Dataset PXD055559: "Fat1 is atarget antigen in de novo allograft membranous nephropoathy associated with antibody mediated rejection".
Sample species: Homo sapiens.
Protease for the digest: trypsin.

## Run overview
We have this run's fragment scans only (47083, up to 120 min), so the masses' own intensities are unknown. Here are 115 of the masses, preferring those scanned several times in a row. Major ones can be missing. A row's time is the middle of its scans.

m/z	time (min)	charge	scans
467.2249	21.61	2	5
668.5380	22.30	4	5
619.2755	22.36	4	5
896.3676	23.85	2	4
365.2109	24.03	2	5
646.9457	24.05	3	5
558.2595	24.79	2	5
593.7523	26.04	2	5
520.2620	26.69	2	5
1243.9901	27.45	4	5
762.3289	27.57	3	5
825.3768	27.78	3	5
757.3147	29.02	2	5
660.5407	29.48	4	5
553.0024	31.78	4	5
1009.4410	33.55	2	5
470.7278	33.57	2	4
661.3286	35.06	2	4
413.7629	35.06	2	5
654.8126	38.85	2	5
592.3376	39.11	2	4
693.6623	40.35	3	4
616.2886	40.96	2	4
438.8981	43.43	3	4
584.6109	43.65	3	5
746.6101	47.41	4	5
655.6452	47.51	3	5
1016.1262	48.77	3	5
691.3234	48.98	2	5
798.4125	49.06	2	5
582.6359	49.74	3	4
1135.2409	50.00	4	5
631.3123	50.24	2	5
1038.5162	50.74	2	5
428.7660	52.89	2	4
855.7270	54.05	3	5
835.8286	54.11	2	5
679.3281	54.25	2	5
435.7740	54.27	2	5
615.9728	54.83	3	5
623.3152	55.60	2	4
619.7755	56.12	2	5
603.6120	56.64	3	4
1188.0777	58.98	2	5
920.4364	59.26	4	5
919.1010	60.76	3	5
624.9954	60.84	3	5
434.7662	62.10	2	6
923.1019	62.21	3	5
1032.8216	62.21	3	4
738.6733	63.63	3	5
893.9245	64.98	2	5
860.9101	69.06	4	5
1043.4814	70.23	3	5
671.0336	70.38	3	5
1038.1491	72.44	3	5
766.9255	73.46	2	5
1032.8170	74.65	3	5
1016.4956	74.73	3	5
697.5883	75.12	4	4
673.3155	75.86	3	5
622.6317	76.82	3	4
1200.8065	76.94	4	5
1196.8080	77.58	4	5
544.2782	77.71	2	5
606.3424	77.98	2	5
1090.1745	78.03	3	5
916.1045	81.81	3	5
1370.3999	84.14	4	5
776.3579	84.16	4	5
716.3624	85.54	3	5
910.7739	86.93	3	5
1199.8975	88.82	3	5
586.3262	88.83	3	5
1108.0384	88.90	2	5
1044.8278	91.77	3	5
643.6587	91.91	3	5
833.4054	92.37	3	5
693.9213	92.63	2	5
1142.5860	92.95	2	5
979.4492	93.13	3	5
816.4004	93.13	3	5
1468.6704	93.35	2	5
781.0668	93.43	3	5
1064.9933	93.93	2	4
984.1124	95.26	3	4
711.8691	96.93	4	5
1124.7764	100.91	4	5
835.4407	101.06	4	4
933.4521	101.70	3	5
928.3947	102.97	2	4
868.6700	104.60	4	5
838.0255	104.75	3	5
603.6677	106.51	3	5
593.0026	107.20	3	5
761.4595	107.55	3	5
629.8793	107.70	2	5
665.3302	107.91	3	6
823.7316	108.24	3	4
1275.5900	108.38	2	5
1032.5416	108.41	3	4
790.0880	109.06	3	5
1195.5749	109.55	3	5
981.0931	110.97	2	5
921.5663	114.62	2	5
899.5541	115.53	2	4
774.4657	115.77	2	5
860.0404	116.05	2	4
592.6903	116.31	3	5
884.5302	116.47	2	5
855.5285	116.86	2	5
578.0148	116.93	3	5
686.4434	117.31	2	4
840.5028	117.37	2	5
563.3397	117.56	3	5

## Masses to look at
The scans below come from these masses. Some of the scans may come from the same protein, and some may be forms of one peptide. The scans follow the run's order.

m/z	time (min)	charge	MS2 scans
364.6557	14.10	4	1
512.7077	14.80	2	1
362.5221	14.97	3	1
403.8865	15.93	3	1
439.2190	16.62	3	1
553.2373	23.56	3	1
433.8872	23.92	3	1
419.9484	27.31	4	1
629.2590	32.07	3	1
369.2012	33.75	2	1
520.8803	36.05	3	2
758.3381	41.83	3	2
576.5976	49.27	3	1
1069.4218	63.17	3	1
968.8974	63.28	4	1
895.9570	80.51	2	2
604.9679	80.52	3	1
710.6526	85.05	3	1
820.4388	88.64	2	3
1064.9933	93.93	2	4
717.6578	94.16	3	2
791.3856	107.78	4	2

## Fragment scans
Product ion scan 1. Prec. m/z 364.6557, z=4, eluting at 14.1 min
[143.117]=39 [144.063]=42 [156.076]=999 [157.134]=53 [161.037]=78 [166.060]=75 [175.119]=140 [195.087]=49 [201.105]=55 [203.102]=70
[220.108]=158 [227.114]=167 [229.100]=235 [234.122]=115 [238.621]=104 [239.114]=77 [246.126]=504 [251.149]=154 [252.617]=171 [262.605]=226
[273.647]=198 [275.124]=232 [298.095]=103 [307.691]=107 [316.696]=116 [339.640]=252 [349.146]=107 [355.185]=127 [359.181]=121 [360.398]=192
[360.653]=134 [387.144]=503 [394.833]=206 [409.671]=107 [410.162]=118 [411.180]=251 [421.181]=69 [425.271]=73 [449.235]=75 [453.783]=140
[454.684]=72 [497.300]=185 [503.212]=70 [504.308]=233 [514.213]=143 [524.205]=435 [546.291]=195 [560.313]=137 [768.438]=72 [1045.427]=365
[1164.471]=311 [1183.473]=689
Assignments: 156.076 is y1, 227.114 is y2, 387.144 is y3, 524.205 is y4, 262.605 is y4^2+, 339.640 is y6^2+, 454.684 is y8^2+, 1045.427 is y9, 349.146 is y9^3+, 394.833 is y10^3+, 411.180 is b3, 514.213 is y9-18^2+, 1164.471 is y10-18, 246.126 is a2, 360.398 is parent-17^4+, 239.114 is int. HT, 251.149 is int. LH, 275.124 is int. HH, 298.095 is int. HC(+57.02), 421.181 is int. EGPH
Proposed peptide: C(+57.02)LHHTEGPHC(+57.02)AH, probability 0.99

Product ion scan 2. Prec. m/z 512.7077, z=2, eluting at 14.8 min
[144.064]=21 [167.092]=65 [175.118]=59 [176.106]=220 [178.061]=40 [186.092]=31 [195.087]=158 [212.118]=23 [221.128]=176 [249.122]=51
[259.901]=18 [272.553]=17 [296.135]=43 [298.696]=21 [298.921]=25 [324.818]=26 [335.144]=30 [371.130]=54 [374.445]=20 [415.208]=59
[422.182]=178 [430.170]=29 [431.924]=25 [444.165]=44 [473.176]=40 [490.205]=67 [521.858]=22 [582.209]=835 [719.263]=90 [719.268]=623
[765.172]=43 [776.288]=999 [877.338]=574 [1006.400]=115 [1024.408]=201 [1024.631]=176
Assignments: 175.118 is y1, 335.144 is y2, 422.182 is y3, 582.209 is y4, 719.268 is y5, 776.288 is y6, 877.338 is y7, 249.122 is b2, 430.170 is y7-18^2+, 221.128 is a2, 1024.408 is parent, 167.092 is int. GH-28, 195.087 is int. GH, 296.135 is int. TGH
Proposed peptide: FTGHC(+57.02)SC(+57.02)R, probability 0.99

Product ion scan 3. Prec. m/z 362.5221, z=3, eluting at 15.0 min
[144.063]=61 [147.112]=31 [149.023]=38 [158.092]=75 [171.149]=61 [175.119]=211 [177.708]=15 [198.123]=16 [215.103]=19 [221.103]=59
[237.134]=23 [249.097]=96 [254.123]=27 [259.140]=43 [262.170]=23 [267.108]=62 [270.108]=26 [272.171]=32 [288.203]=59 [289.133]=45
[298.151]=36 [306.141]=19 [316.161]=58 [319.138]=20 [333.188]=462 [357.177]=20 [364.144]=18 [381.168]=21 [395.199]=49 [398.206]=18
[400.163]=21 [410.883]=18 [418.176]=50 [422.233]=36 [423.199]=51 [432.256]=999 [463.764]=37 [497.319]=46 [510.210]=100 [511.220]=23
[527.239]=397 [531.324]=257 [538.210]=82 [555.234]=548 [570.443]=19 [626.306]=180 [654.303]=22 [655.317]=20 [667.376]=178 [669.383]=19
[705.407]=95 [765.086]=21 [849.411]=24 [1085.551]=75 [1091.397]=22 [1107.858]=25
Assignments: 175.119 is y1, 333.188 is y3, 432.256 is y4, 531.324 is y5, 289.133 is b2, 418.176 is b3, 555.234 is b4, 654.303 is b5, 158.092 is y1-17, 259.140 is y2-17, 316.161 is y3-17, 400.163 is b3-18, 538.210 is b4-17, 319.138 is b5-17^2+, 527.239 is a4, 626.306 is a5, 1085.551 is parent, 237.134 is int. HV, 249.097 is int. EH-18, 267.108 is int. EH
Proposed peptide: C(+57.02)KEHVVGTR, probability 0.99

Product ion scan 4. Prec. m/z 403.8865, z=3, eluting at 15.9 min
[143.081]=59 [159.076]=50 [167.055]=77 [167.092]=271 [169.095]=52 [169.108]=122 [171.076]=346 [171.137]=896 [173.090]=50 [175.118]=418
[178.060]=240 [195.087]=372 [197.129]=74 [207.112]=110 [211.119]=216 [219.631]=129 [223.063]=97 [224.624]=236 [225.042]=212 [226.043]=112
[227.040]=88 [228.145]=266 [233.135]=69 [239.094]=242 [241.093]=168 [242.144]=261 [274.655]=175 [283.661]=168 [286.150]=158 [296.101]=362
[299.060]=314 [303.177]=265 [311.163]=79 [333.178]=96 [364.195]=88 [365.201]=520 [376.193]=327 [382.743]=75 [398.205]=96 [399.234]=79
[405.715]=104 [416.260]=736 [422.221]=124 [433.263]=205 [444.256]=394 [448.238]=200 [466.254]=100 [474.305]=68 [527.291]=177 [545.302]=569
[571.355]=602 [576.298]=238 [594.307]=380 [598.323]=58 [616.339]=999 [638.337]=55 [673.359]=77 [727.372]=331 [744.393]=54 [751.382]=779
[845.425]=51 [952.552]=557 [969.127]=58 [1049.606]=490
Assignments: 175.118 is y1, 303.177 is y2, 416.260 is y3, 545.302 is y4, 616.339 is y5, 744.393 is y6, 228.145 is b2, 365.201 is b3, 466.254 is b4, 594.307 is b5, 333.178 is b6^2+, 286.150 is y2-17, 399.234 is y3-17, 527.291 is y4-18, 598.323 is y5-18, 727.372 is y6-17, 211.119 is b2-17, 448.238 is b4-18, 224.624 is b4-18^2+, 576.298 is b5-18, 398.205 is parent-17^3+
Proposed peptide: ARHTQAELQR, probability 0.99

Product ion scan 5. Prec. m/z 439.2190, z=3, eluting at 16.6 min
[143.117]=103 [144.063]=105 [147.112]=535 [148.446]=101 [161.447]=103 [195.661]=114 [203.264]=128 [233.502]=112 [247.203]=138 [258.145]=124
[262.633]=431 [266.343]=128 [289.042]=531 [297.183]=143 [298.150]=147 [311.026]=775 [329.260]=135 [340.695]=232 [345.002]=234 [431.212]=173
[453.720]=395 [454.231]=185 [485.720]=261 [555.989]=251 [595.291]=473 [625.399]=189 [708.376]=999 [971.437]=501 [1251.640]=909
Assignments: 147.112 is y1, 262.633 is b4^2+, 595.291 is b5, 298.150 is b5^2+, 708.376 is b6, 485.720 is b8^2+, 258.145 is y2-17
Proposed peptide: HRTEALM(+15.99)DAQK, probability 0.99

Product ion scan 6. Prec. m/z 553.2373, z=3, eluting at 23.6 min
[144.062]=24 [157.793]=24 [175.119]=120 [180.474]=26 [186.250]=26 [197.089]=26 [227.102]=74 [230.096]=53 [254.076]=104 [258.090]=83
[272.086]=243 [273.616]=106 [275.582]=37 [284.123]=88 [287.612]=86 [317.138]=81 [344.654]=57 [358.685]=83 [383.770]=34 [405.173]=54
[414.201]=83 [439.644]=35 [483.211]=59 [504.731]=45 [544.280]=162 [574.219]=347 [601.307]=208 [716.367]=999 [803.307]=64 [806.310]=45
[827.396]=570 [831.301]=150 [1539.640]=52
Assignments: 175.119 is y1, 544.280 is y5, 601.307 is y6, 827.396 is y8, 414.201 is y8^2+, 317.138 is b2, 574.219 is b4, 287.612 is b4^2+, 831.301 is b6, 803.307 is a6, 227.102 is int. PE, 230.096 is int. PC(+57.02)-28, 258.090 is int. PC(+57.02), 284.123 is int. PEG
Proposed peptide: C(+57.02)RPC(+57.02)PC(+57.02)PEGPGSQR, probability 0.90

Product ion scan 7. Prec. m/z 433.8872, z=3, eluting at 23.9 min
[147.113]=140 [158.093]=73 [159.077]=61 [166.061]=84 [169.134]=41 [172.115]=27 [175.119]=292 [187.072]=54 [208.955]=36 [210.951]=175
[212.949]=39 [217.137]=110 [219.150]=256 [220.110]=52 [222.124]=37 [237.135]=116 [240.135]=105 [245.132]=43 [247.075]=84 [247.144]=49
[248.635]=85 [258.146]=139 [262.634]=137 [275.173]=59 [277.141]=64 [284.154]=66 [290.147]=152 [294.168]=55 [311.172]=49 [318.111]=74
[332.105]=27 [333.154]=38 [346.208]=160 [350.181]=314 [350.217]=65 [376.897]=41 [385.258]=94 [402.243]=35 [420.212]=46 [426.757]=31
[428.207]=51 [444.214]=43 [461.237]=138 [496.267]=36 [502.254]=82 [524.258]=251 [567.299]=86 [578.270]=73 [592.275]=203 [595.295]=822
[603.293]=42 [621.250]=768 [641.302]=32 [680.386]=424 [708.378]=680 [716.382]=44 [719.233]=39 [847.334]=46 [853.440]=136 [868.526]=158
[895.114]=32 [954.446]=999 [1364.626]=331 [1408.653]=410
Against scan 5, this peptide measures about 16.00 Da lighter. The peaks in common include scan 5's b4^2+, b5, b6 and y1.
Assignments: 147.113 is y1, 275.173 is y2, 346.208 is y3, 461.237 is y4, 592.275 is y5, 294.168 is b2, 524.258 is b4, 262.634 is b4^2+, 595.295 is b5, 708.378 is b6, 420.212 is b7^2+, 954.446 is b8, 258.146 is y2-17, 277.141 is b2-17, 578.270 is b5-17, 496.267 is a4, 567.299 is a5, 680.386 is a6, 428.207 is parent-17^3+, 159.077 is int. DA-28, 187.072 is int. DA, 217.137 is int. LM-28, 245.132 is int. LM, 247.075 is int. MD, 318.111 is int. MDA
Proposed peptide: HRTEALMDAQK, probability 0.99

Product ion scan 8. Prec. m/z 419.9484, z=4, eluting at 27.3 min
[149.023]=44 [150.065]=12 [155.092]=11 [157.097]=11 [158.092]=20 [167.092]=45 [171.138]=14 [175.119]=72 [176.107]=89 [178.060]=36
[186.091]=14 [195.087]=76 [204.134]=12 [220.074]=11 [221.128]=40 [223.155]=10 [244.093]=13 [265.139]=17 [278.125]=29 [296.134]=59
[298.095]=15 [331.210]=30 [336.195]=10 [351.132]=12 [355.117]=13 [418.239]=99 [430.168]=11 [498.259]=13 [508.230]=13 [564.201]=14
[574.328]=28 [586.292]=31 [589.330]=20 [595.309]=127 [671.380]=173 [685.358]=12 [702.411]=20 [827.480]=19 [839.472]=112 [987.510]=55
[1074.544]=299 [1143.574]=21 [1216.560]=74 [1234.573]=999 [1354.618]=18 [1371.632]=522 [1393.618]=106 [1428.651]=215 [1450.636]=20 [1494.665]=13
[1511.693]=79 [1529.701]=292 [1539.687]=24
Against scan 2, this peptide measures about 652.36 Da heavier. Recurring here: scan 2's y1. Moved by the same mass: that scan's y2 to 987.510 (y9 here), y3 to 1074.544 (y10 here), y4 to 1234.573 (y11 here), y5 to 1371.632 (y12 here), y6 to 1428.651 (y13 here).
Assignments: 175.119 is y1, 331.210 is y3, 418.239 is y4, 574.328 is y6, 671.380 is y7, 336.195 is y7^2+, 827.480 is y8, 987.510 is y9, 1074.544 is y10, 1234.573 is y11, 1371.632 is y12, 1428.651 is y13, 1529.701 is y14, 158.092 is y1-17, 1216.560 is y11-18, 1511.693 is y14-18, 221.128 is a2, 157.097 is int. GV, 167.092 is int. GH-28, 195.087 is int. GH, 278.125 is int. TGH-18, 296.134 is int. TGH, 298.095 is int. HC(+57.02), 355.117 is int. GHC(+57.02), 564.201 is int. C(+57.02)SC(+57.02)R
Proposed peptide: FTGHC(+57.02)SC(+57.02)RPGVSGVR, probability 0.99

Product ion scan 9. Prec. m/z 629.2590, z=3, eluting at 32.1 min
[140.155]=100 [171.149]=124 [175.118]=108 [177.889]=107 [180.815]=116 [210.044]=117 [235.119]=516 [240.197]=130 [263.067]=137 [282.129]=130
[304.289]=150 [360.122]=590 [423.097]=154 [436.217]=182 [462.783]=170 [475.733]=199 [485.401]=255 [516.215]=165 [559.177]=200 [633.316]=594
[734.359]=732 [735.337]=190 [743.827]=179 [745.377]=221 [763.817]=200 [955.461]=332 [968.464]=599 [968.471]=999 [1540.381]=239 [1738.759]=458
Assignments: 175.118 is y1, 633.316 is y5, 734.359 is y6, 436.217 is y7^2+, 968.471 is y8, 763.817 is y13^2+, 360.122 is b3, 475.733 is y8-18^2+, 235.119 is int. PH, 263.067 is int. M(+15.99)D, 559.177 is int. PDAC(+57.02)D
Proposed peptide: PM(+15.99)DPDAC(+57.02)DPHTGQC(+57.02)LR, probability 0.60; alternatively P(+15.99)MDPDAC(+57.02)DPHTGQC(+57.02)LR, probability 0.30

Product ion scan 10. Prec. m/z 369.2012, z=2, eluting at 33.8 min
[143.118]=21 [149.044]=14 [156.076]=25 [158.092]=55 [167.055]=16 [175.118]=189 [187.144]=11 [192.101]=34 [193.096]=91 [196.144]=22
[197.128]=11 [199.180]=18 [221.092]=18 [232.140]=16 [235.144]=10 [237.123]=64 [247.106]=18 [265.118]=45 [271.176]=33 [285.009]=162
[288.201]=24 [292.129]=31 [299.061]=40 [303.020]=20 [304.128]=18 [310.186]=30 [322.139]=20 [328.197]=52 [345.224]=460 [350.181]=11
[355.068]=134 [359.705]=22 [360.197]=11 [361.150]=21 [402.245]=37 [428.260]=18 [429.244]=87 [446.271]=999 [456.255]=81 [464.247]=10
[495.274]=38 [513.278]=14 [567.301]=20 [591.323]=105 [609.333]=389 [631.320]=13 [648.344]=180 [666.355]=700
Assignments: 175.118 is y1, 288.201 is y2, 345.224 is y3, 446.271 is y4, 609.333 is y5, 666.355 is y6, 292.129 is b3, 158.092 is y1-17, 271.176 is y2-17, 328.197 is y3-17, 428.260 is y4-18, 429.244 is y4-17, 591.323 is y5-18, 648.344 is y6-18, 360.197 is parent-18^2+, 193.096 is int. GY-28, 221.092 is int. GY, 237.123 is int. YT-28, 247.106 is int. YT-18, 265.118 is int. YT, 304.128 is int. GYT-18, 322.139 is int. GYT
Proposed peptide: AGYTGLR, probability 0.99

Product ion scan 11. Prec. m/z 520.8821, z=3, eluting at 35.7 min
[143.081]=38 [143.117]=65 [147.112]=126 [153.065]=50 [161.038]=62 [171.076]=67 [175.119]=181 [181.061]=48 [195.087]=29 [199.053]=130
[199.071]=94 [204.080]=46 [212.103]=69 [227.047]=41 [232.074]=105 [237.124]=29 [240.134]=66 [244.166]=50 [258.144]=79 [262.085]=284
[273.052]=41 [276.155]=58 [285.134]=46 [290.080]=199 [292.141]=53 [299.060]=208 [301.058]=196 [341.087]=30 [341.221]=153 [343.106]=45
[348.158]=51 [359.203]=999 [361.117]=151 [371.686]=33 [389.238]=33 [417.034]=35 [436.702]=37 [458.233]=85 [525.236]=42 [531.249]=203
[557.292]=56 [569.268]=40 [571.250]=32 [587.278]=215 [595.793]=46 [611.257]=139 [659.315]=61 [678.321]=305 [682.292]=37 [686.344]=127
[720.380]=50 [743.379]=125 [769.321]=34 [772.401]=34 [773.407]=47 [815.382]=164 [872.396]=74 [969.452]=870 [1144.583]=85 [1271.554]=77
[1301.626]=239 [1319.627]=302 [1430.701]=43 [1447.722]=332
Assignments: 175.119 is y1, 359.203 is y3, 531.249 is y5, 678.321 is y6, 815.382 is y7, 872.396 is y8, 436.702 is y8^2+, 969.452 is y9, 1271.554 is y12, 290.080 is b2, 361.117 is b3, 343.106 is b3-18, 262.085 is a2, 195.087 is int. GH, 204.080 is int. AC(+57.02)-28, 232.074 is int. AC(+57.02), 285.134 is int. HF, 292.141 is int. PGH, 611.257 is int. PGHFGD
Proposed peptide: C(+57.02)EAC(+57.02)APGHFGDPSR, probability 0.99

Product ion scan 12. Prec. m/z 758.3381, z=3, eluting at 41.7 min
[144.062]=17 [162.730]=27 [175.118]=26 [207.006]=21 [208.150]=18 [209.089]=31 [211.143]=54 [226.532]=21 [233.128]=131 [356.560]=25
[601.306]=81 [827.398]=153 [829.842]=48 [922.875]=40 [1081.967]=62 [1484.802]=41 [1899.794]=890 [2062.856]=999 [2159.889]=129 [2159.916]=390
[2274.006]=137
Compared with scan 6, this peptide measures about 615.30 Da heavier. Recurring here: that scan's y1, y6 and y8.
Assignments: 175.118 is y1, 601.306 is y6, 827.398 is y8, 1899.794 is y17, 2062.856 is y18, 2159.916 is y19, 211.143 is b2
Proposed peptide: LPYGGQC(+57.02)RPC(+57.02)PC(+57.02)PEGPGSQR, probability 0.90

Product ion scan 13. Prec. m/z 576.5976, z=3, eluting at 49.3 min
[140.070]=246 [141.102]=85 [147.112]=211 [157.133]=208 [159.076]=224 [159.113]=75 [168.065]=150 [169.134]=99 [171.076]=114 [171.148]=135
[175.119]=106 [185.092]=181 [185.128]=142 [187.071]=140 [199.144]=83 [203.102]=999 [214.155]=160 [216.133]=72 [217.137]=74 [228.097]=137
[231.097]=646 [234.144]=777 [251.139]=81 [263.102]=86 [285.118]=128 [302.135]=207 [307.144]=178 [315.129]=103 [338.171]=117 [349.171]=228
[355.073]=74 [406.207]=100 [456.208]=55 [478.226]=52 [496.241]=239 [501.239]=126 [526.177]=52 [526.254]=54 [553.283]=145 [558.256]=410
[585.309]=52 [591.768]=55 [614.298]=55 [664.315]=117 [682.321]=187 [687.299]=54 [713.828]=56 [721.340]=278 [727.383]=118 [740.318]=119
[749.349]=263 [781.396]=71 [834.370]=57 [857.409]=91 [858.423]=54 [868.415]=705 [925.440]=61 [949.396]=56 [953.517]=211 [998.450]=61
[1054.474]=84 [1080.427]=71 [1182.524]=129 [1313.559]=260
Assignments: 147.112 is y1, 234.144 is y2, 349.171 is y3, 496.241 is y4, 740.318 is y6, 1182.524 is y10, 591.768 is y10^2+, 1313.559 is y11, 713.828 is y12^2+, 749.349 is y13^2+, 231.097 is b2, 302.135 is b3, 216.133 is y2-18, 478.226 is y4-18, 203.102 is a2, 157.133 is int. AL-28, 159.076 is int. DA-28, 185.128 is int. AL, 187.071 is int. DA, 263.102 is int. DF, 315.129 is int. DAQ
Proposed peptide: TEALMDAQKEDFN(+0.98)SK, probability 0.99

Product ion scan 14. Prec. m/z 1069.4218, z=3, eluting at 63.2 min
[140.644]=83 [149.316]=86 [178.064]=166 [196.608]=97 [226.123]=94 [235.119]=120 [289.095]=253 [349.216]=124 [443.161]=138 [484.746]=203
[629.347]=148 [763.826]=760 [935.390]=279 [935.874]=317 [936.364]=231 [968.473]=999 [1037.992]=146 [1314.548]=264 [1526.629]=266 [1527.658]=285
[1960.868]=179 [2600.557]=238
Assignments: 968.473 is y8, 484.746 is y8^2+, 1314.548 is y11, 1526.629 is y13, 763.826 is y13^2+, 935.390 is y16^2+, 289.095 is b2, 235.119 is int. PH
Proposed peptide: C(+57.02)QLC(+57.02)EC(+57.02)SGNIDPMDPDAC(+57.02)DPHTGQC(+57.02)LR, probability 0.60; alternatively another sequence or form, probability 0.40

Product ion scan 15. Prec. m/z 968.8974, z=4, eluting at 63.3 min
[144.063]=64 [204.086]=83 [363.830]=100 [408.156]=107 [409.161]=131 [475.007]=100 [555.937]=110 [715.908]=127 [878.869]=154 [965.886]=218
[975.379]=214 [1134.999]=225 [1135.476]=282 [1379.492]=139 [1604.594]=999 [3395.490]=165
Assignments: 409.161 is y6^2+, 975.379 is y8, 1379.492 is y11, 1604.594 is y13, 878.869 is b15^2+, 1134.999 is b21^2+
Proposed peptide: GLSHDLLGC(+57.02)RPC(+57.02)DC(+57.02)DVGGALDPQC(+57.02)DEGTGQC(+57.02)HC(+57.02)R, probability 0.60; alternatively another sequence or form, probability 0.40

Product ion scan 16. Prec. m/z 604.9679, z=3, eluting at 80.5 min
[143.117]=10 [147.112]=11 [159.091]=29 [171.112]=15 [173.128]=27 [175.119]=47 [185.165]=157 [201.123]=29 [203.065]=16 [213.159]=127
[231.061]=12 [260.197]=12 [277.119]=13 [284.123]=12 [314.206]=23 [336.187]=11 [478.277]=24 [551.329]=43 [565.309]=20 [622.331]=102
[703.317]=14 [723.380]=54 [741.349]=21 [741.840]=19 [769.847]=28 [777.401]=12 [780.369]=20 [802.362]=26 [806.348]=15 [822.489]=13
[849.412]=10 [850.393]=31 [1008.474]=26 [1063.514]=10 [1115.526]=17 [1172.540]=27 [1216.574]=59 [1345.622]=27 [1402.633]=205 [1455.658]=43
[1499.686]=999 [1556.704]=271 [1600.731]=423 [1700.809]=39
Assignments: -
Proposed peptide: unassigned

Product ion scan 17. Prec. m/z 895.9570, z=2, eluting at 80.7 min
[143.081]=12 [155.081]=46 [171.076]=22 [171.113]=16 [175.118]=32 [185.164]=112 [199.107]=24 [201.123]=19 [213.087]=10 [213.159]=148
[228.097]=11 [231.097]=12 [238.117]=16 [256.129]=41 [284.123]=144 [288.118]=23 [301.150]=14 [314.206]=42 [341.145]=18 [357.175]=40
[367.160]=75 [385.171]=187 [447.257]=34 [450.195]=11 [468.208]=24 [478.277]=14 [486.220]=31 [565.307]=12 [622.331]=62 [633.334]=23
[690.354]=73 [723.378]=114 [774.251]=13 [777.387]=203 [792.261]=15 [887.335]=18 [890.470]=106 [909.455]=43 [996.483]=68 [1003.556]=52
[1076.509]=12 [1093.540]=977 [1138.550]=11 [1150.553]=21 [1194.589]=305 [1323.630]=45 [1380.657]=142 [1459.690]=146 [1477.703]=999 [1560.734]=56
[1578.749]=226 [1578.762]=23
Assignments: 175.118 is y1, 478.277 is y4, 565.307 is y5, 622.331 is y6, 723.378 is y7, 909.455 is y8, 996.483 is y9, 1093.540 is y10, 1194.589 is y11, 1323.630 is y12, 1380.657 is y13, 1477.703 is y14, 1578.749 is y15, 213.159 is b2, 314.206 is b3, 1076.509 is y10-17, 1459.690 is y14-18, 1560.734 is y15-18, 185.164 is a2, 155.081 is int. PG, 171.113 is int. TP-28, 199.107 is int. TP, 201.123 is int. VT, 213.087 is int. ET-18, 231.097 is int. ET, 238.117 is int. TPG-18, 256.129 is int. TPG, 284.123 is int. PGE, 288.118 is int. GET, 385.171 is int. TPGE
Proposed peptide: LVTPGETPSWTGSGFVR, probability 0.99

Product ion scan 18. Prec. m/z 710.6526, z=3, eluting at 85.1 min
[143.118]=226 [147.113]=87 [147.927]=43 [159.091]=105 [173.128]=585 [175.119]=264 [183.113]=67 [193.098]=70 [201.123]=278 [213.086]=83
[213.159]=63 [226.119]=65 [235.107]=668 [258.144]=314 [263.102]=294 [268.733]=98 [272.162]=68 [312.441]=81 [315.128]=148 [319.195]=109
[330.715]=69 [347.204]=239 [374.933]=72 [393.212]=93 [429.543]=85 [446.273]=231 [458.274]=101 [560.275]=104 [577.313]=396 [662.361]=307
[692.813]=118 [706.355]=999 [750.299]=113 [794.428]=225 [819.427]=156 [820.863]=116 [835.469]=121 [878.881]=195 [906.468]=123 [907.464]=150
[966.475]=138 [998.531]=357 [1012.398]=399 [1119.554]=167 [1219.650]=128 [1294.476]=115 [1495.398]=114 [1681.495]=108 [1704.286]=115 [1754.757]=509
Assignments: 175.119 is y1, 347.204 is y3, 446.273 is y4, 577.313 is y5, 706.355 is y6, 906.468 is y8, 820.863 is y15^2+, 1754.757 is y16, 263.102 is b2, 1012.398 is b9, 1294.476 is b12-17, 235.107 is a2, 173.128 is int. SI-28, 183.113 is int. SI-18, 201.123 is int. SI, 213.086 is int. DP, 272.162 is int. VAT
Proposed peptide: DFLNQEGADPDSIEMVATR + a sodium ion in place of a proton (+21.982 Da) (site open), probability 0.90

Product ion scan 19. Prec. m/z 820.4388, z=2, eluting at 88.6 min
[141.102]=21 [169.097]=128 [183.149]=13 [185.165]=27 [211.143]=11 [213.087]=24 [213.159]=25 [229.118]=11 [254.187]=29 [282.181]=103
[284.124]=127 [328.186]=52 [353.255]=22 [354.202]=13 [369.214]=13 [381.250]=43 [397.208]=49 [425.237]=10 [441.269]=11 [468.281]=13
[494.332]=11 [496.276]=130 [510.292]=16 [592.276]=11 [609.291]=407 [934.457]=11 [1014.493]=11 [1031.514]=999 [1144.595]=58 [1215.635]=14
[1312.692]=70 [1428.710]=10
Assignments: 609.291 is y5, 934.457 is y8, 1031.514 is y9, 1144.595 is y10, 1215.635 is y11, 1312.692 is y12, 213.159 is b2, 328.186 is b3, 425.237 is b4, 496.276 is b5, 592.276 is y5-17, 1014.493 is y9-17, 185.165 is a2, 468.281 is a5, 141.102 is int. PA-28, 169.097 is int. PA, 183.149 is int. IP-28, 211.143 is int. IP, 213.087 is int. DP, 229.118 is int. LD, 282.181 is int. PAI, 284.124 is int. DPA, 397.208 is int. LDPA
Proposed peptide: VLDPAIPIPDPYSSR, probability 0.99

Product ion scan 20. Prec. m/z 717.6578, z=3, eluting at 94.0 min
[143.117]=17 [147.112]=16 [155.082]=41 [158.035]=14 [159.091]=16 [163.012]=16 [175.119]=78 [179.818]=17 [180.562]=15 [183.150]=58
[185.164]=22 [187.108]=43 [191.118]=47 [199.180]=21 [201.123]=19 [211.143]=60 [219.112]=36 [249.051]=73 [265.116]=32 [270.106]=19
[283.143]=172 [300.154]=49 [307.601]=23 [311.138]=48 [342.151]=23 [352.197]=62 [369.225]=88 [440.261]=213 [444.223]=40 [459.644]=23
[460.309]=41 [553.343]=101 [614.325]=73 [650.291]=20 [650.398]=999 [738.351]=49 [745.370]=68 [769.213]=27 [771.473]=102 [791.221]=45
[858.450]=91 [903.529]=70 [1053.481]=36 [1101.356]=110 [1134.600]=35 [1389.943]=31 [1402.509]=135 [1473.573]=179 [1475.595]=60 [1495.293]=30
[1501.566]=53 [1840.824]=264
Assignments: 175.119 is y1, 369.225 is y3, 440.261 is y4, 553.343 is y5, 650.398 is y6, 903.529 is y9, 738.351 is y14^2+, 1840.824 is y17, 311.138 is b2, 1101.356 is b9, 1402.509 is b12, 1501.566 is b13, 352.197 is y3-17, 283.143 is a2, 1473.573 is a13, 155.082 is int. PG, 183.150 is int. PL-28, 211.143 is int. PL
Proposed peptide: YFSYDC(+57.02)GADFPGVPLAPPR with a sodium ion in place of a proton (+21.982 Da) (unlocalised), probability 0.90

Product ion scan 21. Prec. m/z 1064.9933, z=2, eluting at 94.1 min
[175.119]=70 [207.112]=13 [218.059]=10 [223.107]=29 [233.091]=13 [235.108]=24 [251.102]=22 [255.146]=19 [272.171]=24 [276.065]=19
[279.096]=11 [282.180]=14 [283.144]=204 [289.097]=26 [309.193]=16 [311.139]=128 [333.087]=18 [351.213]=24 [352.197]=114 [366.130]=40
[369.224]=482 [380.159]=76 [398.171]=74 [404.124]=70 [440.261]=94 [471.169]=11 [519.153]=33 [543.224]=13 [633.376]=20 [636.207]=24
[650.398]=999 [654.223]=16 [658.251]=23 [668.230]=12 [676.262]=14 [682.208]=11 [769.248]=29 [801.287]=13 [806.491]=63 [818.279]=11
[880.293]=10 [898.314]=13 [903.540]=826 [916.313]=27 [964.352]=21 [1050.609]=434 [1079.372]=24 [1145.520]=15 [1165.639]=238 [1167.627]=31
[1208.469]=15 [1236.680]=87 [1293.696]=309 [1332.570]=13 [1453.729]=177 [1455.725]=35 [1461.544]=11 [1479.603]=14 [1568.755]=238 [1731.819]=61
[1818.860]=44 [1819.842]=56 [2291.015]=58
Compared with scan 20, the neutral mass is about 21.98 Da lighter. Shared peaks include that scan's b2, y1, y3, y4, y6 and y9. Shifted by that mass: that scan's b9 to 1079.372, b13 to 1479.603, y17 to 1818.860.
Assignments: 175.119 is y1, 272.171 is y2, 369.224 is y3, 440.261 is y4, 650.398 is y6, 806.491 is y8, 903.540 is y9, 1050.609 is y10, 1165.639 is y11, 1236.680 is y12, 1293.696 is y13, 1453.729 is y14, 1568.755 is y15, 1731.819 is y16, 1818.860 is y17, 311.139 is b2, 398.171 is b3, 676.262 is b5, 964.352 is b8, 1079.372 is b9, 1479.603 is b13, 255.146 is y2-17, 351.213 is y3-18, 352.197 is y3-17, 633.376 is y6-17, 380.159 is b3-18, 543.224 is b4-18, 658.251 is b5-18, 818.279 is b6-18, 283.144 is a2, 207.112 is int. FS-28, 218.059 is int. C(+57.02)G, 223.107 is int. SY-28, 233.091 is int. SY-18, 235.108 is int. FS, 251.102 is int. SY, 276.065 is int. DC(+57.02), 279.096 is int. YD, 282.180 is int. PLA, 289.097 is int. C(+57.02)GA, 333.087 is int. DC(+57.02)G, 366.130 is int. SYD, 404.124 is int. DC(+57.02)GA
Proposed peptide: YFSYDC(+57.02)GADFPGVPLAPPR, probability 0.99

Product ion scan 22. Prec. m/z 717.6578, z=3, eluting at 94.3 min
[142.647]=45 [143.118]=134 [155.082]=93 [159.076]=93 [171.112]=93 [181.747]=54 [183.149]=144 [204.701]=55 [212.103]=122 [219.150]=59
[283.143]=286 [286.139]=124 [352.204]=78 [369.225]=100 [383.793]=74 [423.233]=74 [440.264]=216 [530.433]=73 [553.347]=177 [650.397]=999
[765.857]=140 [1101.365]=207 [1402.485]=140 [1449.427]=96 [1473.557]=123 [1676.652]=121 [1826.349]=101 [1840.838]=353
Assignments: 369.225 is y3, 440.264 is y4, 553.347 is y5, 650.397 is y6, 1840.838 is y17, 1101.365 is b9, 352.204 is y3-17, 423.233 is y4-17, 283.143 is a2, 155.082 is int. PG
Proposed peptide: YFSYDC(+57.02)GADFPGVPLAPPR and a sodium ion in place of a proton (+21.982 Da), position not fixed by the fragments, probability 0.40; alternatively another sequence or form, probability 0.60

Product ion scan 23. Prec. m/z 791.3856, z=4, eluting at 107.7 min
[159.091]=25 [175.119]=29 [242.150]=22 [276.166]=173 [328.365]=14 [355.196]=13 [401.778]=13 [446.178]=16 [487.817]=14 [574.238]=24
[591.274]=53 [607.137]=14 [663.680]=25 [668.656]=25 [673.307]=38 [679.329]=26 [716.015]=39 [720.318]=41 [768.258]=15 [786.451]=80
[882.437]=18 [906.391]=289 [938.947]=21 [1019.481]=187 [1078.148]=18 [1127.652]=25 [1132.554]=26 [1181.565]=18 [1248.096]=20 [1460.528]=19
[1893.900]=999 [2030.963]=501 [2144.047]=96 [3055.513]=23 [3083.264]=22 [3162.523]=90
Assignments: 175.119 is y1, 276.166 is y2, 591.274 is y5, 720.318 is y6, 906.391 is y7, 1019.481 is y8, 1132.554 is y9, 446.178 is b3, 574.238 is b4, 673.307 is b5, 1893.900 is b15, 2030.963 is b16, 2144.047 is b17, 938.947 is b15-17^2+, 3162.523 is parent, 159.091 is W immonium
Proposed peptide: RC(+57.02)EQVQPGYFRPFLDHLIWEAEDTR, probability 0.99

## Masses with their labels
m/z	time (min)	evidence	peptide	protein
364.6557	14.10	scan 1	C(+57.02)LHHTEGPHC(+57.02)AH	LAMB2
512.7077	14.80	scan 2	FTGHC(+57.02)SC(+57.02)R	LAMB2
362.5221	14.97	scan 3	C(+57.02)KEHVVGTR	LAMB2
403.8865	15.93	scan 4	ARHTQAELQR	LAMB2
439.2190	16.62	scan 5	HRTEALM(+15.99)DAQK	LAMB2
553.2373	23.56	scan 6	C(+57.02)RPC(+57.02)PC(+57.02)PEGPGSQR	LAMB2
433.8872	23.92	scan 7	HRTEALMDAQK	LAMB2
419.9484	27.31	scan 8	FTGHC(+57.02)SC(+57.02)RPGVSGVR	LAMB2
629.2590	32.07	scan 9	PM(+15.99)DPDAC(+57.02)DPHTGQC(+57.02)LR (site uncertain)	LAMB2
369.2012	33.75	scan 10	AGYTGLR	LAMB2
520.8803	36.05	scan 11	C(+57.02)EAC(+57.02)APGHFGDPSR	LAMB2
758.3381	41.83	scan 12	LPYGGQC(+57.02)RPC(+57.02)PC(+57.02)PEGPGSQR	LAMB2
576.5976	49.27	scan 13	TEALMDAQKEDFN(+0.98)SK	LAMB2
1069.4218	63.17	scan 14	C(+57.02)QLC(+57.02)EC(+57.02)SGNIDPMDPDAC(+57.02)DPHTGQC(+57.02)LR (uncertain)	LAMB2, if the peptide is right
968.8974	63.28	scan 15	GLSHDLLGC(+57.02)RPC(+57.02)DC(+57.02)DVGGALDPQC(+57.02)DEGTGQC(+57.02)HC(+57.02)R (uncertain)	LAMB2, if the peptide is right
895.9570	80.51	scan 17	LVTPGETPSWTGSGFVR	LAMB2
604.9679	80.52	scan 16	not assigned	-
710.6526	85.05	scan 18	DFLNQEGADPDSIEMVATR with a sodium ion in place of a proton (+21.982 Da) (unlocalised)	LAMB2
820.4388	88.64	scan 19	VLDPAIPIPDPYSSR	LAMB2
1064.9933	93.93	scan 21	YFSYDC(+57.02)GADFPGVPLAPPR	LAMB2
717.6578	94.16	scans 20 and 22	YFSYDC(+57.02)GADFPGVPLAPPR + a sodium ion in place of a proton (+21.982 Da) (site open)	LAMB2
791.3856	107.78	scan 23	RC(+57.02)EQVQPGYFRPFLDHLIWEAEDTR	LAMB2

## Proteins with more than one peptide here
- Scans 1, 2, 3, 4, 5, 6, 7, 8, 9, 10, 11, 12, 13, 17, 18, 19, 20, 21 and 23: 17 peptides of Laminin subunit beta-2 (LAMB2, P55268). These scans cover residues 177-195, 221-235, 440-448, 551-575, 585-601, 918-937, 958-978, 994-1021, 1158-1172, 1366-1382, 1456-1465 and 1521-1539 of its 1798 residues. Scans 14, 15 and 22 may belong here too.